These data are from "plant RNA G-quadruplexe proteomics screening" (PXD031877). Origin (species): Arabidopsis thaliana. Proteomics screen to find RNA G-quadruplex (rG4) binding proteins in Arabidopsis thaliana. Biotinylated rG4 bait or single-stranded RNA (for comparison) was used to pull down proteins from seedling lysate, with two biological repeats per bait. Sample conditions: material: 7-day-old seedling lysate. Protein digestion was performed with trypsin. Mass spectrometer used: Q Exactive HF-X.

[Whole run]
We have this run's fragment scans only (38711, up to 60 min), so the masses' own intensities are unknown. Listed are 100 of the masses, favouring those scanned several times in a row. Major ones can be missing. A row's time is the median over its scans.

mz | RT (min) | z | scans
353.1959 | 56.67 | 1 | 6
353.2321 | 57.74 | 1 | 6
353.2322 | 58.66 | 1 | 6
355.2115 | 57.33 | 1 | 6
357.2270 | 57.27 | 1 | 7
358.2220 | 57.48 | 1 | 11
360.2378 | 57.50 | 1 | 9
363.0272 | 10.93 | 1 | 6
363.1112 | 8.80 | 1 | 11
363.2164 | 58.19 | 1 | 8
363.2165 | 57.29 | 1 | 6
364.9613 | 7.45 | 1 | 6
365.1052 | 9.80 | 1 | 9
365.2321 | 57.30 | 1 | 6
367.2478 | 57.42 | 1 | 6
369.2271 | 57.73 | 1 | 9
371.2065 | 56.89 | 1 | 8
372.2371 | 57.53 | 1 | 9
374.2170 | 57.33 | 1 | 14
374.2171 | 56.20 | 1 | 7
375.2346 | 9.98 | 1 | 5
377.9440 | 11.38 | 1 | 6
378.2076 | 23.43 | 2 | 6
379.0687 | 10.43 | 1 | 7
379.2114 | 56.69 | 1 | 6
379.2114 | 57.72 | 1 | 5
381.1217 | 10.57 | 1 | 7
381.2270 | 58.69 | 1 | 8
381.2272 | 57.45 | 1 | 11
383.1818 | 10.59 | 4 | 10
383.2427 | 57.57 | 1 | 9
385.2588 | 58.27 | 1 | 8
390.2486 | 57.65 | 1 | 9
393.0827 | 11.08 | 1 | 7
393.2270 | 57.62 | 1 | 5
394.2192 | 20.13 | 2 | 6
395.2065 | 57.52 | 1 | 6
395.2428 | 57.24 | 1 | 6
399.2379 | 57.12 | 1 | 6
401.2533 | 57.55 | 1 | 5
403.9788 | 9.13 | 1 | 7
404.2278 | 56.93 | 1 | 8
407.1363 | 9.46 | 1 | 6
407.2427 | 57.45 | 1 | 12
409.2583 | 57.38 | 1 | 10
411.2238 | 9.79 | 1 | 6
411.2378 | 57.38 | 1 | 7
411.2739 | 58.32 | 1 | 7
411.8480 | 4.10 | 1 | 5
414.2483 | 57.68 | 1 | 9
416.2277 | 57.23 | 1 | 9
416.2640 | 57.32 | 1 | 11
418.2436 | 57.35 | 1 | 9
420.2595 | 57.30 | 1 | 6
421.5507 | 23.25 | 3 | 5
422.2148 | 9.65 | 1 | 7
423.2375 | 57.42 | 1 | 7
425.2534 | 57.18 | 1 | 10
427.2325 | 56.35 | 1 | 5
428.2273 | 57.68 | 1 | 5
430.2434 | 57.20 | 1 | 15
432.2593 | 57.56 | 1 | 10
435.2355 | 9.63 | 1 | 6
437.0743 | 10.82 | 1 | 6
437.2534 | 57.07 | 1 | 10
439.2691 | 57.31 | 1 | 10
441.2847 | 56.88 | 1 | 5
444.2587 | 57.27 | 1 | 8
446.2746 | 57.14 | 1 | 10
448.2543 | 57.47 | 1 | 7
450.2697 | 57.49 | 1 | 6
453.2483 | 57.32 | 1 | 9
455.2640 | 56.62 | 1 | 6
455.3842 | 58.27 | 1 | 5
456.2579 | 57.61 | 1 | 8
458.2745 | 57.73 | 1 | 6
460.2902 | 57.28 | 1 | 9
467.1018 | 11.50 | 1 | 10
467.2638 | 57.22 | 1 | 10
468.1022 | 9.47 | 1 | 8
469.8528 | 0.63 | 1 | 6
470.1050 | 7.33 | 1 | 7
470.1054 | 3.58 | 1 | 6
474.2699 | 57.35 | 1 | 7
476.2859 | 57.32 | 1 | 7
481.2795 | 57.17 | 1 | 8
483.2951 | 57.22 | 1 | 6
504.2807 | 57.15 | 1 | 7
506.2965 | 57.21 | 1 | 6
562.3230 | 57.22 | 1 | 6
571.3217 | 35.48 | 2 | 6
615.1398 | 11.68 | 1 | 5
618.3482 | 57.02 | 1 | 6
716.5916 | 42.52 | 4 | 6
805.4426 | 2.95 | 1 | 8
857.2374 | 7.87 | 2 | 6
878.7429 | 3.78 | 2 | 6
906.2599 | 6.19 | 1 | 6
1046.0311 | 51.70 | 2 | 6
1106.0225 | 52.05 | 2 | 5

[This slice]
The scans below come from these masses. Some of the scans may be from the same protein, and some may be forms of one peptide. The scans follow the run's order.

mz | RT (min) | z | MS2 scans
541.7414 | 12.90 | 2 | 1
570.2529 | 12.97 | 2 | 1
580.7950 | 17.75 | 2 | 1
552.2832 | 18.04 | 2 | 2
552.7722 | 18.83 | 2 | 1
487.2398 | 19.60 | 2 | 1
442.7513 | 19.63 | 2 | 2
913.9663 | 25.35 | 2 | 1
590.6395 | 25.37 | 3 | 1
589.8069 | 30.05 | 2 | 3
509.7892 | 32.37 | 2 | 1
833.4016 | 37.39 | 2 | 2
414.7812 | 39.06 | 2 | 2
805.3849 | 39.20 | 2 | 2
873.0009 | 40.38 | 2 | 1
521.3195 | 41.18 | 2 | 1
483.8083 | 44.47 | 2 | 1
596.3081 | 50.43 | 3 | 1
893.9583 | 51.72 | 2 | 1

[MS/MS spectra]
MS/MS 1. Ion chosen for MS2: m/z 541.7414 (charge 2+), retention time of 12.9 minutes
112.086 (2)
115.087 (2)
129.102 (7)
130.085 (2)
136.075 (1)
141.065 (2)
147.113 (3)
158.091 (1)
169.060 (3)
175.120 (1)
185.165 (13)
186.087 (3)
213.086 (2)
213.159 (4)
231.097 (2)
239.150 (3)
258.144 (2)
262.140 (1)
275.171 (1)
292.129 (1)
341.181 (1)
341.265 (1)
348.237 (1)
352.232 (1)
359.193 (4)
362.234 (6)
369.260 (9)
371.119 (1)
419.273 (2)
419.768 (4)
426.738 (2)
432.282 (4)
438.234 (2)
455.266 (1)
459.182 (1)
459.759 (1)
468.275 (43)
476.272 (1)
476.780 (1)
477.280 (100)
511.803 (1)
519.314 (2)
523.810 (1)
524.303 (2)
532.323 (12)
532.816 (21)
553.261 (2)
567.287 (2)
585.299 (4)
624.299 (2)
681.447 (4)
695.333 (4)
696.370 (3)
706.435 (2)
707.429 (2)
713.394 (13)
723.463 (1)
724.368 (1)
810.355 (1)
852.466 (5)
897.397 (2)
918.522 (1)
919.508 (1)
Putative peptide: ANSDAADYQK
P(correct): 0.90
Protein: Small ribosomal subunit protein eS6z (RPS6A, O48549) (or a close relative)
What each peak is: y1 147.113 | y2 275.171 | y3 438.234 | y4 553.261 | y5 624.299 | y6 695.333 | y7 810.355 | y8 897.397 | b2 186.087 | b5 459.182 | y1-H2O 129.102 | y1-NH3 130.085 | y2-NH3 258.144 | b2-NH3 169.060 | b4-NH3 371.119 | a2 158.091 | imm(Y) 136.075

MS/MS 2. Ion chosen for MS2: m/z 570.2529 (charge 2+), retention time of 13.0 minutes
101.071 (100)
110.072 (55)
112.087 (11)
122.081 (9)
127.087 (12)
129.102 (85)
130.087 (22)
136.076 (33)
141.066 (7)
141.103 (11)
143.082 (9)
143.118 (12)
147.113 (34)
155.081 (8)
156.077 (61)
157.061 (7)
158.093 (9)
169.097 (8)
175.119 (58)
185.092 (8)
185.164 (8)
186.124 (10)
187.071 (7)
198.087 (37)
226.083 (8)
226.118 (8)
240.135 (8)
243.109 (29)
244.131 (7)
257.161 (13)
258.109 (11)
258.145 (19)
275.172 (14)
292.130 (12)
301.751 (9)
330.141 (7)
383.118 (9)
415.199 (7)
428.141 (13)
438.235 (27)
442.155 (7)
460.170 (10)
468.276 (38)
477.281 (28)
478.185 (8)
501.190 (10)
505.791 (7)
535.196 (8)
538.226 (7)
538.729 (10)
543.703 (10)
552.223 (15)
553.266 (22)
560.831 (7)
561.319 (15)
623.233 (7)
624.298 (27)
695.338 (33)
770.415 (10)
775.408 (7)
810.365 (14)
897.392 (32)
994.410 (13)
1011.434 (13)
Against scan 1, the neutral mass is about 57.02 Da heavier. The peaks in common include that scan's y1, y2, y3, y4, y5, y6, y7 and y8. Moved by the same mass: scan 1's b2 to 243.109.
Putative peptide: [Carbamidomethyl]-ANSDAADYQK
P(correct): 0.85
Protein: Small ribosomal subunit protein eS6z (RPS6A, O48549) (or a close relative)
What each peak is: y1 147.113 | y2 275.172 | y3 438.235 | y4 553.266 | y5 624.298 | y6 695.338 | y7 810.365 | y8 897.392 | y9 1011.434 | b2 243.109 | b3 330.141 | y1-H2O 129.102 | y1-NH3 130.087 | y2-H2O 257.161 | y2-NH3 258.145 | y9-NH3 994.410 | b2-NH3 226.083 | b4-NH3 428.141 | a1 101.071 | int(DAA) 258.109 | imm(Y) 136.076

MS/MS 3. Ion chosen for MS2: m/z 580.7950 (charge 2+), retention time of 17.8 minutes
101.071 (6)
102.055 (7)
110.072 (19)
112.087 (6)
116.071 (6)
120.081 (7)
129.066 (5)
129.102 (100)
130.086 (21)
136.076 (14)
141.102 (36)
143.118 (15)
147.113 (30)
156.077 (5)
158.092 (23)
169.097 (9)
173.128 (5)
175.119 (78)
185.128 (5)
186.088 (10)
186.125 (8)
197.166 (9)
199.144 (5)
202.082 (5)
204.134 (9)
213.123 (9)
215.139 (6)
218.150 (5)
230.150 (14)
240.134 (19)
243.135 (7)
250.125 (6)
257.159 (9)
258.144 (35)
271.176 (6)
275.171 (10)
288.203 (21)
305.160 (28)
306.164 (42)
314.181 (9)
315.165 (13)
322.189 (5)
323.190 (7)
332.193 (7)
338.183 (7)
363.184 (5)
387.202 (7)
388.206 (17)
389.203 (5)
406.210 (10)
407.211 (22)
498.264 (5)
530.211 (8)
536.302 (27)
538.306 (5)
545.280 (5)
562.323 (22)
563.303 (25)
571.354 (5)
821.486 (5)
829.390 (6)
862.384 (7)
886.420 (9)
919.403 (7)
Putative peptide: K[Carbamidomethyl]LEIDDDQK
P(correct): 0.15
Alternative assignments: [Carbamidomethyl]-KLEIDDDQK, probability 0.15
Protein: Small ribosomal subunit protein eS6z (RPS6A, O48549) (or a close relative), if the peptide is right
What each peak is (best match): y1 147.113 | y2 275.171 | y7 862.384 | b4(2+) 271.176 | b7 886.420 | y1-H2O 129.102 | y1-NH3 130.086 | y2-NH3 258.144 | imm(Q) 101.071 | imm(E) 102.055

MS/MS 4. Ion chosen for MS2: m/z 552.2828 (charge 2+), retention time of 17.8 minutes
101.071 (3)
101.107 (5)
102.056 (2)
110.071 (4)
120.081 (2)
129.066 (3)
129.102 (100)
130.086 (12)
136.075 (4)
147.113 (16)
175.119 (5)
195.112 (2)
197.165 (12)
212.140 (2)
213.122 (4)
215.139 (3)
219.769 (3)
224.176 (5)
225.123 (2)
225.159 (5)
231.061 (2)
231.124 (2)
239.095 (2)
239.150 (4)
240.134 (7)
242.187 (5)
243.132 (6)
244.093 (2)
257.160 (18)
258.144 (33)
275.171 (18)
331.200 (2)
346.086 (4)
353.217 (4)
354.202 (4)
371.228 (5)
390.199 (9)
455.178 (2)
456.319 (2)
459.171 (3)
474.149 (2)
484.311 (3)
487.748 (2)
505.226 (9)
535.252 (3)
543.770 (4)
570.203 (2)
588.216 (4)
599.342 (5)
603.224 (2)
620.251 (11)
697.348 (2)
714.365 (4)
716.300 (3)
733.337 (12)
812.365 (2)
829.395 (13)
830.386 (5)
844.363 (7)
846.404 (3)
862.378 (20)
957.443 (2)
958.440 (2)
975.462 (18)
Putative peptide: KLEIDDDQK
P(correct): 0.99
Protein: Small ribosomal subunit protein eS6z (RPS6A, O48549) (or a close relative)
What each peak is: y1 147.113 | y2 275.171 | y3 390.199 | y4 505.226 | y5 620.251 | y6 733.337 | y7 862.378 | y8 975.462 | b2 242.187 | b3 371.228 | b4 484.311 | b5 599.342 | b6 714.365 | b7 829.395 | b8 957.443 | y1-H2O 129.102 | y1-NH3 130.086 | y2-H2O 257.160 | y2-NH3 258.144 | y5-NH3 603.224 | y6-NH3 716.300 | y7-H2O 844.363 | y8-NH3 958.440 | b2-H2O 224.176 | b2-NH3 225.159 | b3-H2O 353.217 | b3-NH3 354.202 | b6-NH3 697.348 | b7-NH3 812.365 | a1 101.107 | a4 456.319 | prec-NH3(2+) 543.770 | int(LE-CO) 215.139 | int(LE-H2O) 225.123 | int(DD) 231.061 | int(LE) 243.132 | int(DQ) 244.093 | int(DDD) 346.086 | int(IDDD) 459.171 | int(DDDQ) 474.149 | imm(Q) 101.071 | imm(E) 102.056

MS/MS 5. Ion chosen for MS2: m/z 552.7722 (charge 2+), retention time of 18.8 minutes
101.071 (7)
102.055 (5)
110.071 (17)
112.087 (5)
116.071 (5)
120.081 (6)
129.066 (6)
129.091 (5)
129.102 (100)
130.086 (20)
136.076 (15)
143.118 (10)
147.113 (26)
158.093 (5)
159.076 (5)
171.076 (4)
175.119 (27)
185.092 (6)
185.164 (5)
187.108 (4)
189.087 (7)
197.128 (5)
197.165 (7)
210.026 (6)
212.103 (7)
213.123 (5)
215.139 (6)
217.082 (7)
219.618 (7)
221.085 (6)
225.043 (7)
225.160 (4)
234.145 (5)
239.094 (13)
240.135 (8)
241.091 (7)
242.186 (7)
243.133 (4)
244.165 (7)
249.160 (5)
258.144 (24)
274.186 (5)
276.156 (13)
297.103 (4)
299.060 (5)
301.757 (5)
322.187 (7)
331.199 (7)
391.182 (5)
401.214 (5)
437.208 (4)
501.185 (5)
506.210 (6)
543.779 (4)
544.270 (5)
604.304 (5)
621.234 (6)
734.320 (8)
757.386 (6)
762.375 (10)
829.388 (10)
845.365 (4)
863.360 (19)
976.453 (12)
Against scan 4, this peptide measures about 0.98 Da heavier. The peaks in common include that scan's b2, b7 and y1. Moved by the same mass: that scan's y2 to 276.156, y3 to 391.182, y4 to 506.210, y5 to 621.234, y6 to 734.320.
Putative peptide: KLEIDDDQ[Deamidated]K
P(correct): 0.90
Protein: Small ribosomal subunit protein eS6z (RPS6A, O48549) (or a close relative)
What each peak is: y1 147.113 | y2 276.156 | y3 391.182 | y4 506.210 | y5 621.234 | y6 734.320 | y7 863.360 | y8 976.453 | b2 242.186 | b7 829.388 | y1-H2O 129.102 | y1-NH3 130.086 | y2-H2O 258.144 | b2-NH3 225.160 | b4-NH3(2+) 234.145 | imm(E) 102.055

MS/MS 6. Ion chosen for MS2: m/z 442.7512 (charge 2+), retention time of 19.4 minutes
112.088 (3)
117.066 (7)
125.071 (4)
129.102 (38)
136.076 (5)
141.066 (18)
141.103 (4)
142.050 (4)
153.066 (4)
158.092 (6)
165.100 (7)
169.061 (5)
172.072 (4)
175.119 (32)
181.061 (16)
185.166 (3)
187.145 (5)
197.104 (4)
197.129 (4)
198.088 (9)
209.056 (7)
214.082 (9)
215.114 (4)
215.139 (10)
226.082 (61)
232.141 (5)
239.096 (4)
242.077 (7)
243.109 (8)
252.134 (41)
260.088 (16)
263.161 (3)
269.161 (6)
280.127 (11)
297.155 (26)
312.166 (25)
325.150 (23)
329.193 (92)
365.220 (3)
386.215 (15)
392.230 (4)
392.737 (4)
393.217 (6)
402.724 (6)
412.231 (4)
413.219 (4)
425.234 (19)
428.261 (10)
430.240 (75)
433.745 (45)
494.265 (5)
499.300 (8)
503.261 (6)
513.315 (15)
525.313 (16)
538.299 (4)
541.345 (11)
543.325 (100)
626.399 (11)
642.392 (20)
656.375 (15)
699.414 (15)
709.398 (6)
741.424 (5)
Putative peptide: [Carbamidomethyl]-QGVLTPGR
P(correct): 0.80
Protein: Small ribosomal subunit protein eS6z (RPS6A, O48549) (or a close relative), if the peptide is right
What each peak is: y1 175.119 | y2 232.141 | y3 329.193 | y4 430.240 | y5 543.325 | y6 642.392 | y7 699.414 | b2 243.109 | y3-NH3 312.166 | y4-H2O 412.231 | y5-H2O 525.313 | y5-H2O(2+) 263.161 | b2-NH3 226.082 | b3-NH3 325.150 | b5-H2O 538.299 | a1 158.092 | a2 215.114 | prec-H2O(2+) 433.745 | int(LT-CO) 187.145 | int(LT-H2O) 197.129 | int(LT) 215.139 | imm(R-NH3) 112.088

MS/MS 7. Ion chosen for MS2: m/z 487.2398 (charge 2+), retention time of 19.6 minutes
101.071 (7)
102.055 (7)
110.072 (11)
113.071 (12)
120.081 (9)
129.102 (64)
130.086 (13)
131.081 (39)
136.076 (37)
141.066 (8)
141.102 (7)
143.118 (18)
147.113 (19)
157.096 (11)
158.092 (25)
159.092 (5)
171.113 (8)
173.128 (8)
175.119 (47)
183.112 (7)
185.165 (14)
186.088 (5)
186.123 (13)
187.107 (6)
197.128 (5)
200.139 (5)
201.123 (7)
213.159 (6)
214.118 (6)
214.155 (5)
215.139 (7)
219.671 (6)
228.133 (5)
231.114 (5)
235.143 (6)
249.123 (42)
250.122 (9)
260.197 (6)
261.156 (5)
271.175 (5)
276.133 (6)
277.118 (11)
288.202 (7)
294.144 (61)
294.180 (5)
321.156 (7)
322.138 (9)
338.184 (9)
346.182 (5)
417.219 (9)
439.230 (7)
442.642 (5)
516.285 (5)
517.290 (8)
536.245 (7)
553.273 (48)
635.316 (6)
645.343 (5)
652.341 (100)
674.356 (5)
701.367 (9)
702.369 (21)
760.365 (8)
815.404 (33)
Putative peptide: [Carbamidomethyl]-TYVNTYR
P(correct): 0.85
Protein: Small ribosomal subunit protein eS6z (RPS6A, O48549)
What each peak is: y1 175.119 | y2 338.184 | y3 439.230 | y4 553.273 | y5 652.341 | y6 815.404 | b2 322.138 | y1-NH3 158.092 | y2-NH3 321.156 | y4-NH3 536.245 | y5-NH3 635.316 | a1 131.081 | a2 294.144 | int(VN-CO) 186.123 | int(VN) 214.118 | imm(Y) 136.076

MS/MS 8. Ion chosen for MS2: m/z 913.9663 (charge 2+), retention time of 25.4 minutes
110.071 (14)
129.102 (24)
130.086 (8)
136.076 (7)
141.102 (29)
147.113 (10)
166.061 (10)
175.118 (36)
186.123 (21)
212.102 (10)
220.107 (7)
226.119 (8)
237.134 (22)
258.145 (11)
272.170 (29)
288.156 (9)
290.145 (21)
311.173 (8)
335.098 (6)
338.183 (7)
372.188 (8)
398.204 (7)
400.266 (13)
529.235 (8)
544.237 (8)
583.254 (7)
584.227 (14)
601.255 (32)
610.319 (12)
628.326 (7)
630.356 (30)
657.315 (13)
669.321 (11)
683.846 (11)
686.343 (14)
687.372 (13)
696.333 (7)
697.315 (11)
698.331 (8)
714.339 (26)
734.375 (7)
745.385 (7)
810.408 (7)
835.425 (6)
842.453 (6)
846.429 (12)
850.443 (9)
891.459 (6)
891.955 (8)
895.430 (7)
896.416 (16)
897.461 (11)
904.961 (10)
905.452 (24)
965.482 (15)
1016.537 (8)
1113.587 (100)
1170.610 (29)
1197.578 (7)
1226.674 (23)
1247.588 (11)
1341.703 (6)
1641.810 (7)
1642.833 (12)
Putative peptide: [Carbamidomethyl]-KGENDLPGLTDTEKPR
P(correct): 0.70
Protein: Small ribosomal subunit protein eS6z (RPS6A, O48549), if the peptide is right
What each peak is: y1 175.118 | y2 272.170 | y3 400.266 | y5 630.356 | y6 745.385 | y7 846.429 | y9 1016.537 | y10 1113.587 | y11 1226.674 | y12 1341.703 | y15 1641.810 | b1 186.123 | b3 372.188 | b5 601.255 | b6 714.339 | b11 1197.578 | b2-NH3 226.119 | b5-H2O 583.254 | b5-NH3 584.227 | b6-H2O 696.333 | b6-NH3 697.315 | a6 686.343 | prec-H2O(2+) 904.961 | prec-NH3(2+) 905.452 | int(EK) 258.145

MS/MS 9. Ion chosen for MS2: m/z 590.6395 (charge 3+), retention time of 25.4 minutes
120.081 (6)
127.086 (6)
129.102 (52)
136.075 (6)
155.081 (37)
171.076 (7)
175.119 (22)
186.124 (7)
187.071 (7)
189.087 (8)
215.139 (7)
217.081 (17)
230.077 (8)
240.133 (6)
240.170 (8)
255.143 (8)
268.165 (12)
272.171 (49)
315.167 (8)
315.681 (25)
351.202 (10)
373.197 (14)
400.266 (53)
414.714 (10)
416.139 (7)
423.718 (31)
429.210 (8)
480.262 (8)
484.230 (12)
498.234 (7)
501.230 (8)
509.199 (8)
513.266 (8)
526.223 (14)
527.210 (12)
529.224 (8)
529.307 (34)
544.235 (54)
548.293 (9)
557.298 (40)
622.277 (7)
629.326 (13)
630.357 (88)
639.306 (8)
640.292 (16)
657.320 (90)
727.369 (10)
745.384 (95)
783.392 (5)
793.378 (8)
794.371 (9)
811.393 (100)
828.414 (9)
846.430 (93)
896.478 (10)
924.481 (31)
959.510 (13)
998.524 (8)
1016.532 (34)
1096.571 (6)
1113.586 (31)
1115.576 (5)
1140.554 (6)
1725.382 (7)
Putative peptide: KGENDLPGLTDTEKPR
P(correct): 0.99
Protein: Small ribosomal subunit protein eS6z (RPS6A, O48549)
What each peak is: y1 175.119 | y2 272.171 | y3 400.266 | y4 529.307 | y5 630.357 | y5(2+) 315.681 | y6 745.384 | y6(2+) 373.197 | y7 846.430 | y7(2+) 423.718 | y8 959.510 | y8(2+) 480.262 | y9 1016.532 | y10 1113.586 | y10(2+) 557.298 | b2 186.124 | b3 315.167 | b4 429.210 | b5 544.235 | b6 657.320 | b8 811.393 | b9 924.481 | b10(2+) 513.266 | b11 1140.554 | y2-NH3 255.143 | y6-H2O 727.369 | y7-H2O 828.414 | y7-H2O(2+) 414.714 | y9-H2O 998.524 | y10-NH3 1096.571 | y10-H2O(2+) 548.293 | b5-H2O 526.223 | b5-NH3 527.210 | b6-H2O 639.306 | b6-NH3 640.292 | b8-H2O 793.378 | b8-NH3 794.371 | a6 629.326 | a9 896.478 | int(PG-CO) 127.086 | int(PG) 155.081 | int(GE) 187.071 | int(TD-CO) 189.087 | int(LT) 215.139 | int(TD) 217.081 | int(ND) 230.077 | int(LPG) 268.165 | int(GEND) 416.139

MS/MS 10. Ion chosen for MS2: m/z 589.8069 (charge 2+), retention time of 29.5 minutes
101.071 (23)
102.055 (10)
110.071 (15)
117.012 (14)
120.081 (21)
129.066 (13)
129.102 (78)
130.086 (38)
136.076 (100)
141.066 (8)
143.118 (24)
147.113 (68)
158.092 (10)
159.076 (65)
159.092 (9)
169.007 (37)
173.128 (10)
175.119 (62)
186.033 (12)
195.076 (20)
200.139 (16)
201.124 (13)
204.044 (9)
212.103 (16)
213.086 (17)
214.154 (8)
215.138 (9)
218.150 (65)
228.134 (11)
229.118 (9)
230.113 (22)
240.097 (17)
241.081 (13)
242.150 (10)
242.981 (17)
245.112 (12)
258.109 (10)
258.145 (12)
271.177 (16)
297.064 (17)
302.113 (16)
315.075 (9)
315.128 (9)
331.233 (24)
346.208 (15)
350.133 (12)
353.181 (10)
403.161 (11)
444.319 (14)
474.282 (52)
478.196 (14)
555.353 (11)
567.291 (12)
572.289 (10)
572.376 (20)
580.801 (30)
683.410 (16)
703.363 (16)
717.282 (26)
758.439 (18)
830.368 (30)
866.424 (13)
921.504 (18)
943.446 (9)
Putative peptide: QEYE[Carbamidomethyl]QLIAK
P(correct): 0.75
What each peak is: y1 147.113 | y2 218.150 | y3 331.233 | y4 444.319 | y5 572.376 | y6 758.439 | y7 921.504 | b2 258.109 | y1-H2O 129.102 | y1-NH3 130.086 | y2-H2O 200.139 | y2-NH3 201.124 | y5-NH3 555.353 | b2-H2O 240.097 | b2-NH3 241.081 | b3-H2O 403.161 | b5-H2O 717.282 | b6-H2O 830.368 | b7-H2O 943.446 | a1 101.071 | a2 230.113 | prec-H2O(2+) 580.801 | int(QL-CO) 214.154 | int(QL) 242.150 | int(E[Carbamidomethyl]Q) 315.128 | int(YE[Carbamidomethyl]) 350.133 | int(YE[Carbamidomethyl]Q) 478.196 | imm(E) 102.055 | imm(Y) 136.076

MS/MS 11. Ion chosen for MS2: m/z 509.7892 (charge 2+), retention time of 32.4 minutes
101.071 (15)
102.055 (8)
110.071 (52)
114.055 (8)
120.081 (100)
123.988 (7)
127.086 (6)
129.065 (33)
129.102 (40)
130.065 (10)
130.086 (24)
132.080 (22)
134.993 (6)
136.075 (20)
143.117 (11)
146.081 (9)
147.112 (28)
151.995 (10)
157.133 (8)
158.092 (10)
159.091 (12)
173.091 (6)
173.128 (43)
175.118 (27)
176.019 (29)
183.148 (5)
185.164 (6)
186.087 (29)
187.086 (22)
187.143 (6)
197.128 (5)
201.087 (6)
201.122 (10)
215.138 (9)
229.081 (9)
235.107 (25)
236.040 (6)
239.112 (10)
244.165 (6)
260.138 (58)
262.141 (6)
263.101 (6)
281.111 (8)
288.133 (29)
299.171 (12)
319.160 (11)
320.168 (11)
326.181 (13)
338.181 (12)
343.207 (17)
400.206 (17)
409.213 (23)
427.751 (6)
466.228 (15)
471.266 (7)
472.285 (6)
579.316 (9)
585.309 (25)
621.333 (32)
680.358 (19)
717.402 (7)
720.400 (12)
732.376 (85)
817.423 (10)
Putative peptide: [Carbamidomethyl]-AGIVPVSYR
P(correct): 0.80
Protein: Expansin-A10 (EXPA10, Q9LDR9) (or a close relative), if the peptide is right
What each peak is: y1 175.118 | y2 338.181 | y5 621.333 | y6 720.400 | b1 129.065 | b2 186.087 | b3 299.171 | y2-H2O 320.168 | a1 101.071 | a2 158.092 | imm(Y) 136.075

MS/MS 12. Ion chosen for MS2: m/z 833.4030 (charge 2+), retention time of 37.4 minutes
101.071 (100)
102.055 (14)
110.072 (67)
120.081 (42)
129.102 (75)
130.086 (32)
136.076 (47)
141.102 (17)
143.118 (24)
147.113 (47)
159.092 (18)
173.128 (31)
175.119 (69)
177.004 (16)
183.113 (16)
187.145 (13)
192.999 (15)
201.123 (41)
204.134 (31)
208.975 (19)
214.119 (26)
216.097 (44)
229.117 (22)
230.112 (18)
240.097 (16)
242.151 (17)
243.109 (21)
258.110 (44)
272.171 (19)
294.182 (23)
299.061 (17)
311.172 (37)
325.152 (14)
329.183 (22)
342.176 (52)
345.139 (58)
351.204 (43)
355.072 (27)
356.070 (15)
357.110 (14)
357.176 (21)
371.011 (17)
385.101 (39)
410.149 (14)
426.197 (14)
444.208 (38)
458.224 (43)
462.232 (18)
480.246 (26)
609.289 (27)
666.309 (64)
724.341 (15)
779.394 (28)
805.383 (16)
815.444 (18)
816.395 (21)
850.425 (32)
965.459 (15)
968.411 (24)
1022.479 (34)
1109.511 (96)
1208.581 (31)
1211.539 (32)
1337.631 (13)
Putative peptide: ISQEVSGDALGEE[Carbamidomethyl]FK
P(correct): 0.35
Alternative assignments: LSQEVSGDALGEE[Carbamidomethyl]FK, probability 0.35
Protein: Small ribosomal subunit protein eS6z (RPS6A, O48549) (or a close relative), if the peptide is right
What each peak is (best match): y1 147.113 | y2 294.182 | y3 480.246 | y4 609.289 | y5 666.309 | y6 779.394 | y7 850.425 | y8 965.459 | y9 1022.479 | y10 1109.511 | y11 1208.581 | y12 1337.631 | b2 201.123 | b3 329.183 | b4 458.224 | y1-H2O 129.102 | y1-NH3 130.086 | y3-H2O 462.232 | y13-H2O(2+) 724.341 | b2-H2O 183.113 | b3-H2O 311.172 | a2 173.128 | int(ALG) 242.151 | int(SQE) 345.139 | int(QEV) 357.176 | int(SQEV) 444.208 | imm(Q) 101.071 | imm(E) 102.055 | imm(F) 120.081

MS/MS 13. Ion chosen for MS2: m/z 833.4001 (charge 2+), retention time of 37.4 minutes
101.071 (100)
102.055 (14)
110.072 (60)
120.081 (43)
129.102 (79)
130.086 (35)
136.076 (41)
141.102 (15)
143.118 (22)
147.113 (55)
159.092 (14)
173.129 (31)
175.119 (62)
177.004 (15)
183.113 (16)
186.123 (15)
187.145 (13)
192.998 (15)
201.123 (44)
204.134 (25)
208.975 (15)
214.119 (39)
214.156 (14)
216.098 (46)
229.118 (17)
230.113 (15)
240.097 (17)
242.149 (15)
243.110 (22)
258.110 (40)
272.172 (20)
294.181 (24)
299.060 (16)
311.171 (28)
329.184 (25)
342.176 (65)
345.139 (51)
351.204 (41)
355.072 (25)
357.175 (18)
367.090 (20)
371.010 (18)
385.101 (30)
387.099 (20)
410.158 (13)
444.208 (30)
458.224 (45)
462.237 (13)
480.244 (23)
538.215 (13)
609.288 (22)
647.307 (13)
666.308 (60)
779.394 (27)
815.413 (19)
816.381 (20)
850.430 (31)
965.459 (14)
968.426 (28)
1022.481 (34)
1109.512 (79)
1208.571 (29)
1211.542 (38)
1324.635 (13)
Putative peptide: ISQEVSGDALGEE[Carbamidomethyl]FK
P(correct): 0.35
Alternative assignments: LSQEVSGDALGEE[Carbamidomethyl]FK, probability 0.35
Protein: Small ribosomal subunit protein eS6z (RPS6A, O48549) (or a close relative), if the peptide is right
What each peak is (best match): y1 147.113 | y2 294.181 | y3 480.244 | y4 609.288 | y5 666.308 | y6 779.394 | y7 850.430 | y8 965.459 | y9 1022.481 | y10 1109.512 | y11 1208.571 | b2 201.123 | b3 329.184 | b4 458.224 | b8 816.381 | y1-H2O 129.102 | y1-NH3 130.086 | y3-H2O 462.237 | b2-H2O 183.113 | b3-H2O 311.171 | a2 173.129 | int(ALG) 242.149 | int(SQE) 345.139 | int(QEV) 357.175 | int(SQEV) 444.208 | imm(Q) 101.071 | imm(E) 102.055 | imm(F) 120.081

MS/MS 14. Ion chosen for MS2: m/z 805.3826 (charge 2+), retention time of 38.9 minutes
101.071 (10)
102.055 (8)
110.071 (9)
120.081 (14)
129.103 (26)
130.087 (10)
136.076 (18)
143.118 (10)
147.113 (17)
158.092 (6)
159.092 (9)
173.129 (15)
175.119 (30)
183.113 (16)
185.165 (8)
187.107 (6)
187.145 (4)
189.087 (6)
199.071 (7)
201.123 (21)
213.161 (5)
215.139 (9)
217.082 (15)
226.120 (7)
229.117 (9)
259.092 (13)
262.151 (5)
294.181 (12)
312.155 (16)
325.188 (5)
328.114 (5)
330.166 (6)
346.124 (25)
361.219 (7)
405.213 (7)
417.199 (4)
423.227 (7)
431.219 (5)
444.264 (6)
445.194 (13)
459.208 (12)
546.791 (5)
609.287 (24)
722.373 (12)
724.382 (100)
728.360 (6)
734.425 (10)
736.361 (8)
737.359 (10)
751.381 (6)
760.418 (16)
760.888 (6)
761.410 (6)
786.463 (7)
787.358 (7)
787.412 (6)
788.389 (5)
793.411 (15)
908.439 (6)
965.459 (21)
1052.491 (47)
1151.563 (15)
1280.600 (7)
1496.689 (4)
Putative peptide: ISQ[Deamidated]EVSGDALGEEFK
P(correct): 0.50
Alternative assignments: LSQ[Deamidated]EVSGDALGEEFK, probability 0.50
Protein: Small ribosomal subunit protein eS6z (RPS6A, O48549) (or a close relative)
What each peak is (best match): y1 147.113 | y2 294.181 | y3 423.227 | y5 609.287 | y6 722.373 | y7 793.411 | y8 908.439 | y9 965.459 | y10 1052.491 | y11 1151.563 | y12 1280.600 | y14 1496.689 | b2 201.123 | b3 330.166 | b4 459.208 | y1-H2O 129.103 | y1-NH3 130.087 | y3-H2O 405.213 | b2-H2O 183.113 | b3-H2O 312.155 | a2 173.129 | int(SQ[Deamidated]E-H2O) 328.114 | int(SQ[Deamidated]E) 346.124 | int(SQ[Deamidated]EV) 445.194 | imm(E) 102.055 | imm(F) 120.081

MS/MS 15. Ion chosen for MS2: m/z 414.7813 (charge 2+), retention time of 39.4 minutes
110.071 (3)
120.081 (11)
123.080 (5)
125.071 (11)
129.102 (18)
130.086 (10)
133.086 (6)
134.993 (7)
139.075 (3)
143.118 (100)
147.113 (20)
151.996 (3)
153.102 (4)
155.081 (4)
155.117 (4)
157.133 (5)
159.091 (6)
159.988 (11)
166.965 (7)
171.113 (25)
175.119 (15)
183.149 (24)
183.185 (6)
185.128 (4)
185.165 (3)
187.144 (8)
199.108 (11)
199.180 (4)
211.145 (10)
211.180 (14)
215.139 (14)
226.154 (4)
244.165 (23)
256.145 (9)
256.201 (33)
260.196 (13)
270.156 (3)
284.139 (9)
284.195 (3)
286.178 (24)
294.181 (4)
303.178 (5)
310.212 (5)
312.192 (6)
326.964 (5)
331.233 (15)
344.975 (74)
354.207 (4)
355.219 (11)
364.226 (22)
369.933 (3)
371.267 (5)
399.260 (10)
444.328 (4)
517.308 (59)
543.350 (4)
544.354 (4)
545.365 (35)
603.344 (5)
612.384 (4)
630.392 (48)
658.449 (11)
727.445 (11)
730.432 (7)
Putative peptide: [Carbamidomethyl]-LITIAIK
P(correct): 0.45
Alternative assignments: [Carbamidomethyl]-ILTIALK, probability 0.45
Protein: Small ribosomal subunit protein bS18c (rps18, P56807) (or a close relative)
What each peak is (best match): y1 147.113 | y2 260.196 | y3 331.233 | y5 545.365 | y6 658.449 | b1 171.113 | b2 284.195 | y1-H2O 129.102 | y1-NH3 130.086 | a1 143.118 | a2 256.201 | int(TIA) 286.178 | int(ITIA) 399.260

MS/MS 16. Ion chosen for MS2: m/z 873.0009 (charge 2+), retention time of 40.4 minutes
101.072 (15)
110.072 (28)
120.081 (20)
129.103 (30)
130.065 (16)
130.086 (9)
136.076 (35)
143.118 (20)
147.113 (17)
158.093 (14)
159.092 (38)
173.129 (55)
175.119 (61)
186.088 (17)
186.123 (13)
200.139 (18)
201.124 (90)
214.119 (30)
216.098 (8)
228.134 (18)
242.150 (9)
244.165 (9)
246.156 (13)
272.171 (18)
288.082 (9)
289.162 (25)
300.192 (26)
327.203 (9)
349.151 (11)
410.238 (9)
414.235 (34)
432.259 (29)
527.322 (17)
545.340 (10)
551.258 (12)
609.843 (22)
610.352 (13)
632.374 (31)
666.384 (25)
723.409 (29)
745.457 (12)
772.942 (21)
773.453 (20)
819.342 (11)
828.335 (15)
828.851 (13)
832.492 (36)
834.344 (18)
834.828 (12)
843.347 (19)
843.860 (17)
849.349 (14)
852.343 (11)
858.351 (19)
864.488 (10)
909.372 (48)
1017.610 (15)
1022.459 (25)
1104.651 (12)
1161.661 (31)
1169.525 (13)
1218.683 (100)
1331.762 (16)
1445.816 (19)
Putative peptide: SLVNLGGSK[Carbamidomethyl]SISISVAR
P(correct): 0.90
What each peak is: y1 175.119 | y2 246.156 | y4 432.259 | y5 545.340 | y6 632.374 | y7 745.457 | y8 832.492 | y9 1017.610 | y11 1161.661 | y12 1218.683 | y12(2+) 609.843 | y13 1331.762 | y13(2+) 666.384 | y14 1445.816 | y14(2+) 723.409 | y15(2+) 772.942 | b2 201.124 | b3 300.192 | b4 414.235 | b5 527.322 | y1-NH3 158.093 | a2 173.129 | prec-NH3(2+) 864.488 | int(VN-CO) 186.123 | int(NL-CO) 200.139 | int(VN) 214.119 | int(NL) 228.134 | int(LVN) 327.203

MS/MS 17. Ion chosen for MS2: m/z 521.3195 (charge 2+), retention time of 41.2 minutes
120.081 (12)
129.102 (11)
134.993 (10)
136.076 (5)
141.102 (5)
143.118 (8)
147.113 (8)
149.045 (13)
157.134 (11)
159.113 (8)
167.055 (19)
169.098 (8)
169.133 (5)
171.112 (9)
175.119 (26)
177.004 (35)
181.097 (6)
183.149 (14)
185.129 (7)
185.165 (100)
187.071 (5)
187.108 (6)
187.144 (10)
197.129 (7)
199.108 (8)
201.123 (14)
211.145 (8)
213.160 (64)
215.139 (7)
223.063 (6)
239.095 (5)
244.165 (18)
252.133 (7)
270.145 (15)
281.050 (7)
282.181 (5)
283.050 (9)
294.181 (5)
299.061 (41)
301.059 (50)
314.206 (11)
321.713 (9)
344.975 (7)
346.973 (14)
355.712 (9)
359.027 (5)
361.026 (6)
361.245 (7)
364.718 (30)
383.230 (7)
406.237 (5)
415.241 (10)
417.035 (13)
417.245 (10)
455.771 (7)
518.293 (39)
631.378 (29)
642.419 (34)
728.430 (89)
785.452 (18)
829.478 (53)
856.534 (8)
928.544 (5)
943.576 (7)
Putative peptide: LVTPLTLQ[Deamidated]R
P(correct): 0.98
Protein: Small ribosomal subunit protein eS6z (RPS6A, O48549) (or a close relative)
What each peak is: y1 175.119 | y3 417.245 | y4 518.293 | y5 631.378 | y6 728.430 | y6(2+) 364.718 | y7 829.478 | y7(2+) 415.241 | y8 928.544 | b2 213.160 | b3 314.206 | y6-H2O(2+) 355.712 | y7-H2O(2+) 406.237 | y8-H2O(2+) 455.771 | a2 185.165 | int(TP-CO) 171.112 | int(TP-H2O) 181.097 | int(PL-CO) 183.149 | int(LT-CO) 187.144 | int(LT-H2O) 197.129 | int(TP) 199.108 | int(VT) 201.123 | int(PL) 211.145 | int(LT) 215.139

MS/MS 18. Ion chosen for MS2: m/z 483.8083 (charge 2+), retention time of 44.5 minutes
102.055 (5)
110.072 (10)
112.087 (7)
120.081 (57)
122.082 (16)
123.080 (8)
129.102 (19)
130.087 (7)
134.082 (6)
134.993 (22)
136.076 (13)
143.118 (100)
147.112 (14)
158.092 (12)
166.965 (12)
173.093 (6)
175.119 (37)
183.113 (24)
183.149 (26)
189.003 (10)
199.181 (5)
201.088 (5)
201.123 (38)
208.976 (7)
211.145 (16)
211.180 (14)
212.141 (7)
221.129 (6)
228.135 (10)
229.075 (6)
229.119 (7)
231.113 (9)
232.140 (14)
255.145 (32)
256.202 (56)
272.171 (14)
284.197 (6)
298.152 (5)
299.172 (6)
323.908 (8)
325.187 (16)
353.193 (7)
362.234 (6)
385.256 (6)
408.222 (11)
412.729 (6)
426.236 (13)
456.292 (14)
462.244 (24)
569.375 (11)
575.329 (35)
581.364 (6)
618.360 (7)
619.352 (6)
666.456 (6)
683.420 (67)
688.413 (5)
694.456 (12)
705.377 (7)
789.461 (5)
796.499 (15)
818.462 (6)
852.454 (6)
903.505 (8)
Putative peptide: [Carbamidomethyl]-LINLALPR
P(correct): 0.85
Protein: Large ribosomal subunit protein uL5c (RPL5, O04603)
What each peak is: y1 175.119 | y2 272.171 | y3 385.256 | y4 456.292 | y5 569.375 | y6 683.420 | y7 796.499 | b2 284.197 | y1-NH3 158.092 | y2-NH3 255.145 | a1 143.118 | a2 256.202 | int(NLA) 299.172 | imm(R-NH3) 112.087

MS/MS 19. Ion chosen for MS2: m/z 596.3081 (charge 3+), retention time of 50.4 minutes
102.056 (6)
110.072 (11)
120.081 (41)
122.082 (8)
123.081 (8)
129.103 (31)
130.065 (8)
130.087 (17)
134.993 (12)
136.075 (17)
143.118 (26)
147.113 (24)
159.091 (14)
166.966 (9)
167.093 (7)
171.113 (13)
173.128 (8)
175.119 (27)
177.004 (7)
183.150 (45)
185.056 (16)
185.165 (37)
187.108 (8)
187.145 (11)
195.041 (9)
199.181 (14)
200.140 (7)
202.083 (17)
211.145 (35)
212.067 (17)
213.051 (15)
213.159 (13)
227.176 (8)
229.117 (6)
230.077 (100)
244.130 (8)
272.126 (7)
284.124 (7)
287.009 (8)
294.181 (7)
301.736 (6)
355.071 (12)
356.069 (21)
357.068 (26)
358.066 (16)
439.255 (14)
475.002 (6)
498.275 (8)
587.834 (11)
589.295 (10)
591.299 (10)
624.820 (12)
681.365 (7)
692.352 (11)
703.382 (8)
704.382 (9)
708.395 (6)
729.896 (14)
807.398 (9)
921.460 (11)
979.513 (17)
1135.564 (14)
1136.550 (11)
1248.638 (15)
Putative peptide: DNVPLIDVTQH[Carbamidomethyl]GFFK
P(correct): 0.75
Protein: Large ribosomal subunit protein uL15y (RPL27AB, Q9LR33) (or a close relative), if the peptide is right
What each peak is: y1 147.113 | y2 294.181 | y4 498.275 | y5 692.352 | y7 921.460 | y9 1135.564 | y10 1248.638 | y10(2+) 624.820 | y11(2+) 681.365 | y12(2+) 729.896 | b2 230.077 | y1-H2O 129.103 | y1-NH3 130.087 | b2-H2O 212.067 | b2-NH3 213.051 | a2 202.083 | int(PLID) 439.255 | imm(H) 110.072 | imm(F) 120.081

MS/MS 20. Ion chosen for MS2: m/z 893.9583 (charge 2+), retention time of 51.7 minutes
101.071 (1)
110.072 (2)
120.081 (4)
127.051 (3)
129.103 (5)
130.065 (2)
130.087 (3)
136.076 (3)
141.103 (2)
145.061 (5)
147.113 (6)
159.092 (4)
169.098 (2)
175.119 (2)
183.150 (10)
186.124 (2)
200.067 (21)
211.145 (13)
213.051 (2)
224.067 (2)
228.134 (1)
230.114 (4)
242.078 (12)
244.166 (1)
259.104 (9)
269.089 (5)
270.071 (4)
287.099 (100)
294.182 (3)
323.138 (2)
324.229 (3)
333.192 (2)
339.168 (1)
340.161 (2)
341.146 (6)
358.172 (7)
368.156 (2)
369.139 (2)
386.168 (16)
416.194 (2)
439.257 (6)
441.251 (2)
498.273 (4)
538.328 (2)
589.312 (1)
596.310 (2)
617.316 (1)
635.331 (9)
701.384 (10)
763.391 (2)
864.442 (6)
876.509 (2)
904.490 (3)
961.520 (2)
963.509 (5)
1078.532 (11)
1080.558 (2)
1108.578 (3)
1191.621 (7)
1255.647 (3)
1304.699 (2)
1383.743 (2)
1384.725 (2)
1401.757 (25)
Putative peptide: [Carbamidomethyl]-DNVPLIDVTQHGFFK
P(correct): 0.60
Alternative assignments: D[Carbamidomethyl]NVPLIDVTQHGFFK, probability 0.10
Protein: Large ribosomal subunit protein uL15y (RPL27AB, Q9LR33) (or a close relative), if the peptide is right
What each peak is (best match): y1 147.113 | y2 294.182 | y3 441.251 | y4 498.273 | y5 635.331 | y6 763.391 | y7 864.442 | y8 963.509 | y9 1078.532 | y10 1191.621 | y11 1304.699 | y12 1401.757 | y12(2+) 701.384 | b2 287.099 | b3 386.168 | b5 596.310 | y1-H2O 129.103 | y1-NH3 130.087 | y12-H2O 1383.743 | y12-NH3 1384.725 | b2-H2O 269.089 | b2-NH3 270.071 | b3-H2O 368.156 | b3-NH3 369.139 | a1 145.061 | a2 259.104 | a3 358.172 | int(PL-CO) 183.150 | int(PL) 211.145 | int(TQ) 230.114 | int(PLI) 324.229 | int(PLID) 439.257 | int(PLIDV) 538.328 | imm(Q) 101.071 | imm(H) 110.072 | imm(F) 120.081

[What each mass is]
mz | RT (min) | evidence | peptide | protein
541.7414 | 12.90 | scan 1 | ANSDAADYQK | RPS6A (or a close relative)
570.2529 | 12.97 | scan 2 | [Carbamidomethyl]-ANSDAADYQK | RPS6A (or a close relative)
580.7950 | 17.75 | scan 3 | K[Carbamidomethyl]LEIDDDQK (only a guess) | RPS6A (or a close relative), if the peptide is right
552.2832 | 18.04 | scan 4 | KLEIDDDQK | RPS6A (or a close relative)
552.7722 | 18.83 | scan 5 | KLEIDDDQ[Deamidated]K | RPS6A (or a close relative)
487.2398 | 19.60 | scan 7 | [Carbamidomethyl]-TYVNTYR | RPS6A
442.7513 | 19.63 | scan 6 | [Carbamidomethyl]-QGVLTPGR (uncertain) | RPS6A (or a close relative), if the peptide is right
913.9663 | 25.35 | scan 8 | [Carbamidomethyl]-KGENDLPGLTDTEKPR (uncertain) | RPS6A, if the peptide is right
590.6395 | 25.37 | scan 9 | KGENDLPGLTDTEKPR | RPS6A
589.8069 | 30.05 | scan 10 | QEYE[Carbamidomethyl]QLIAK (uncertain) | -
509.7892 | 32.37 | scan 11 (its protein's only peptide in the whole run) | [Carbamidomethyl]-AGIVPVSYR (uncertain) | EXPA10 (or a close relative), if the peptide is right (rests on one peptide)
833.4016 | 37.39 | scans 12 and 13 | ISQEVSGDALGEE[Carbamidomethyl]FK (only a guess) | RPS6A (or a close relative), if the peptide is right
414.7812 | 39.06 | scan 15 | [Carbamidomethyl]-LITIAIK (I or L uncertain) | rps18 (or a close relative)
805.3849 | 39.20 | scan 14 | ISQ[Deamidated]EVSGDALGEEFK (I or L uncertain) | RPS6A (or a close relative)
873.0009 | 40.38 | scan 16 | SLVNLGGSK[Carbamidomethyl]SISISVAR | -
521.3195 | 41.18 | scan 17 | LVTPLTLQ[Deamidated]R | RPS6A (or a close relative)
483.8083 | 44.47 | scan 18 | [Carbamidomethyl]-LINLALPR | RPL5
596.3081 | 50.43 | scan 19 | DNVPLIDVTQH[Carbamidomethyl]GFFK (uncertain) | RPL27AB (or a close relative), if the peptide is right
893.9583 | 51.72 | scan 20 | [Carbamidomethyl]-DNVPLIDVTQHGFFK (uncertain) | RPL27AB (or a close relative), if the peptide is right

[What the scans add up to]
- Scans 1, 2, 4, 5, 7, 9, 14 and 17: 6 peptides of Small ribosomal subunit protein eS6z (RPS6A, O48549). These scans cover residues 15-23, 32-46, 118-133, 157-163, 183-191 and 206-215 of its 250 residues. 4 of the peptides could also come from a close relative. Scans 3, 6, 8, 12 and 13 may belong here too.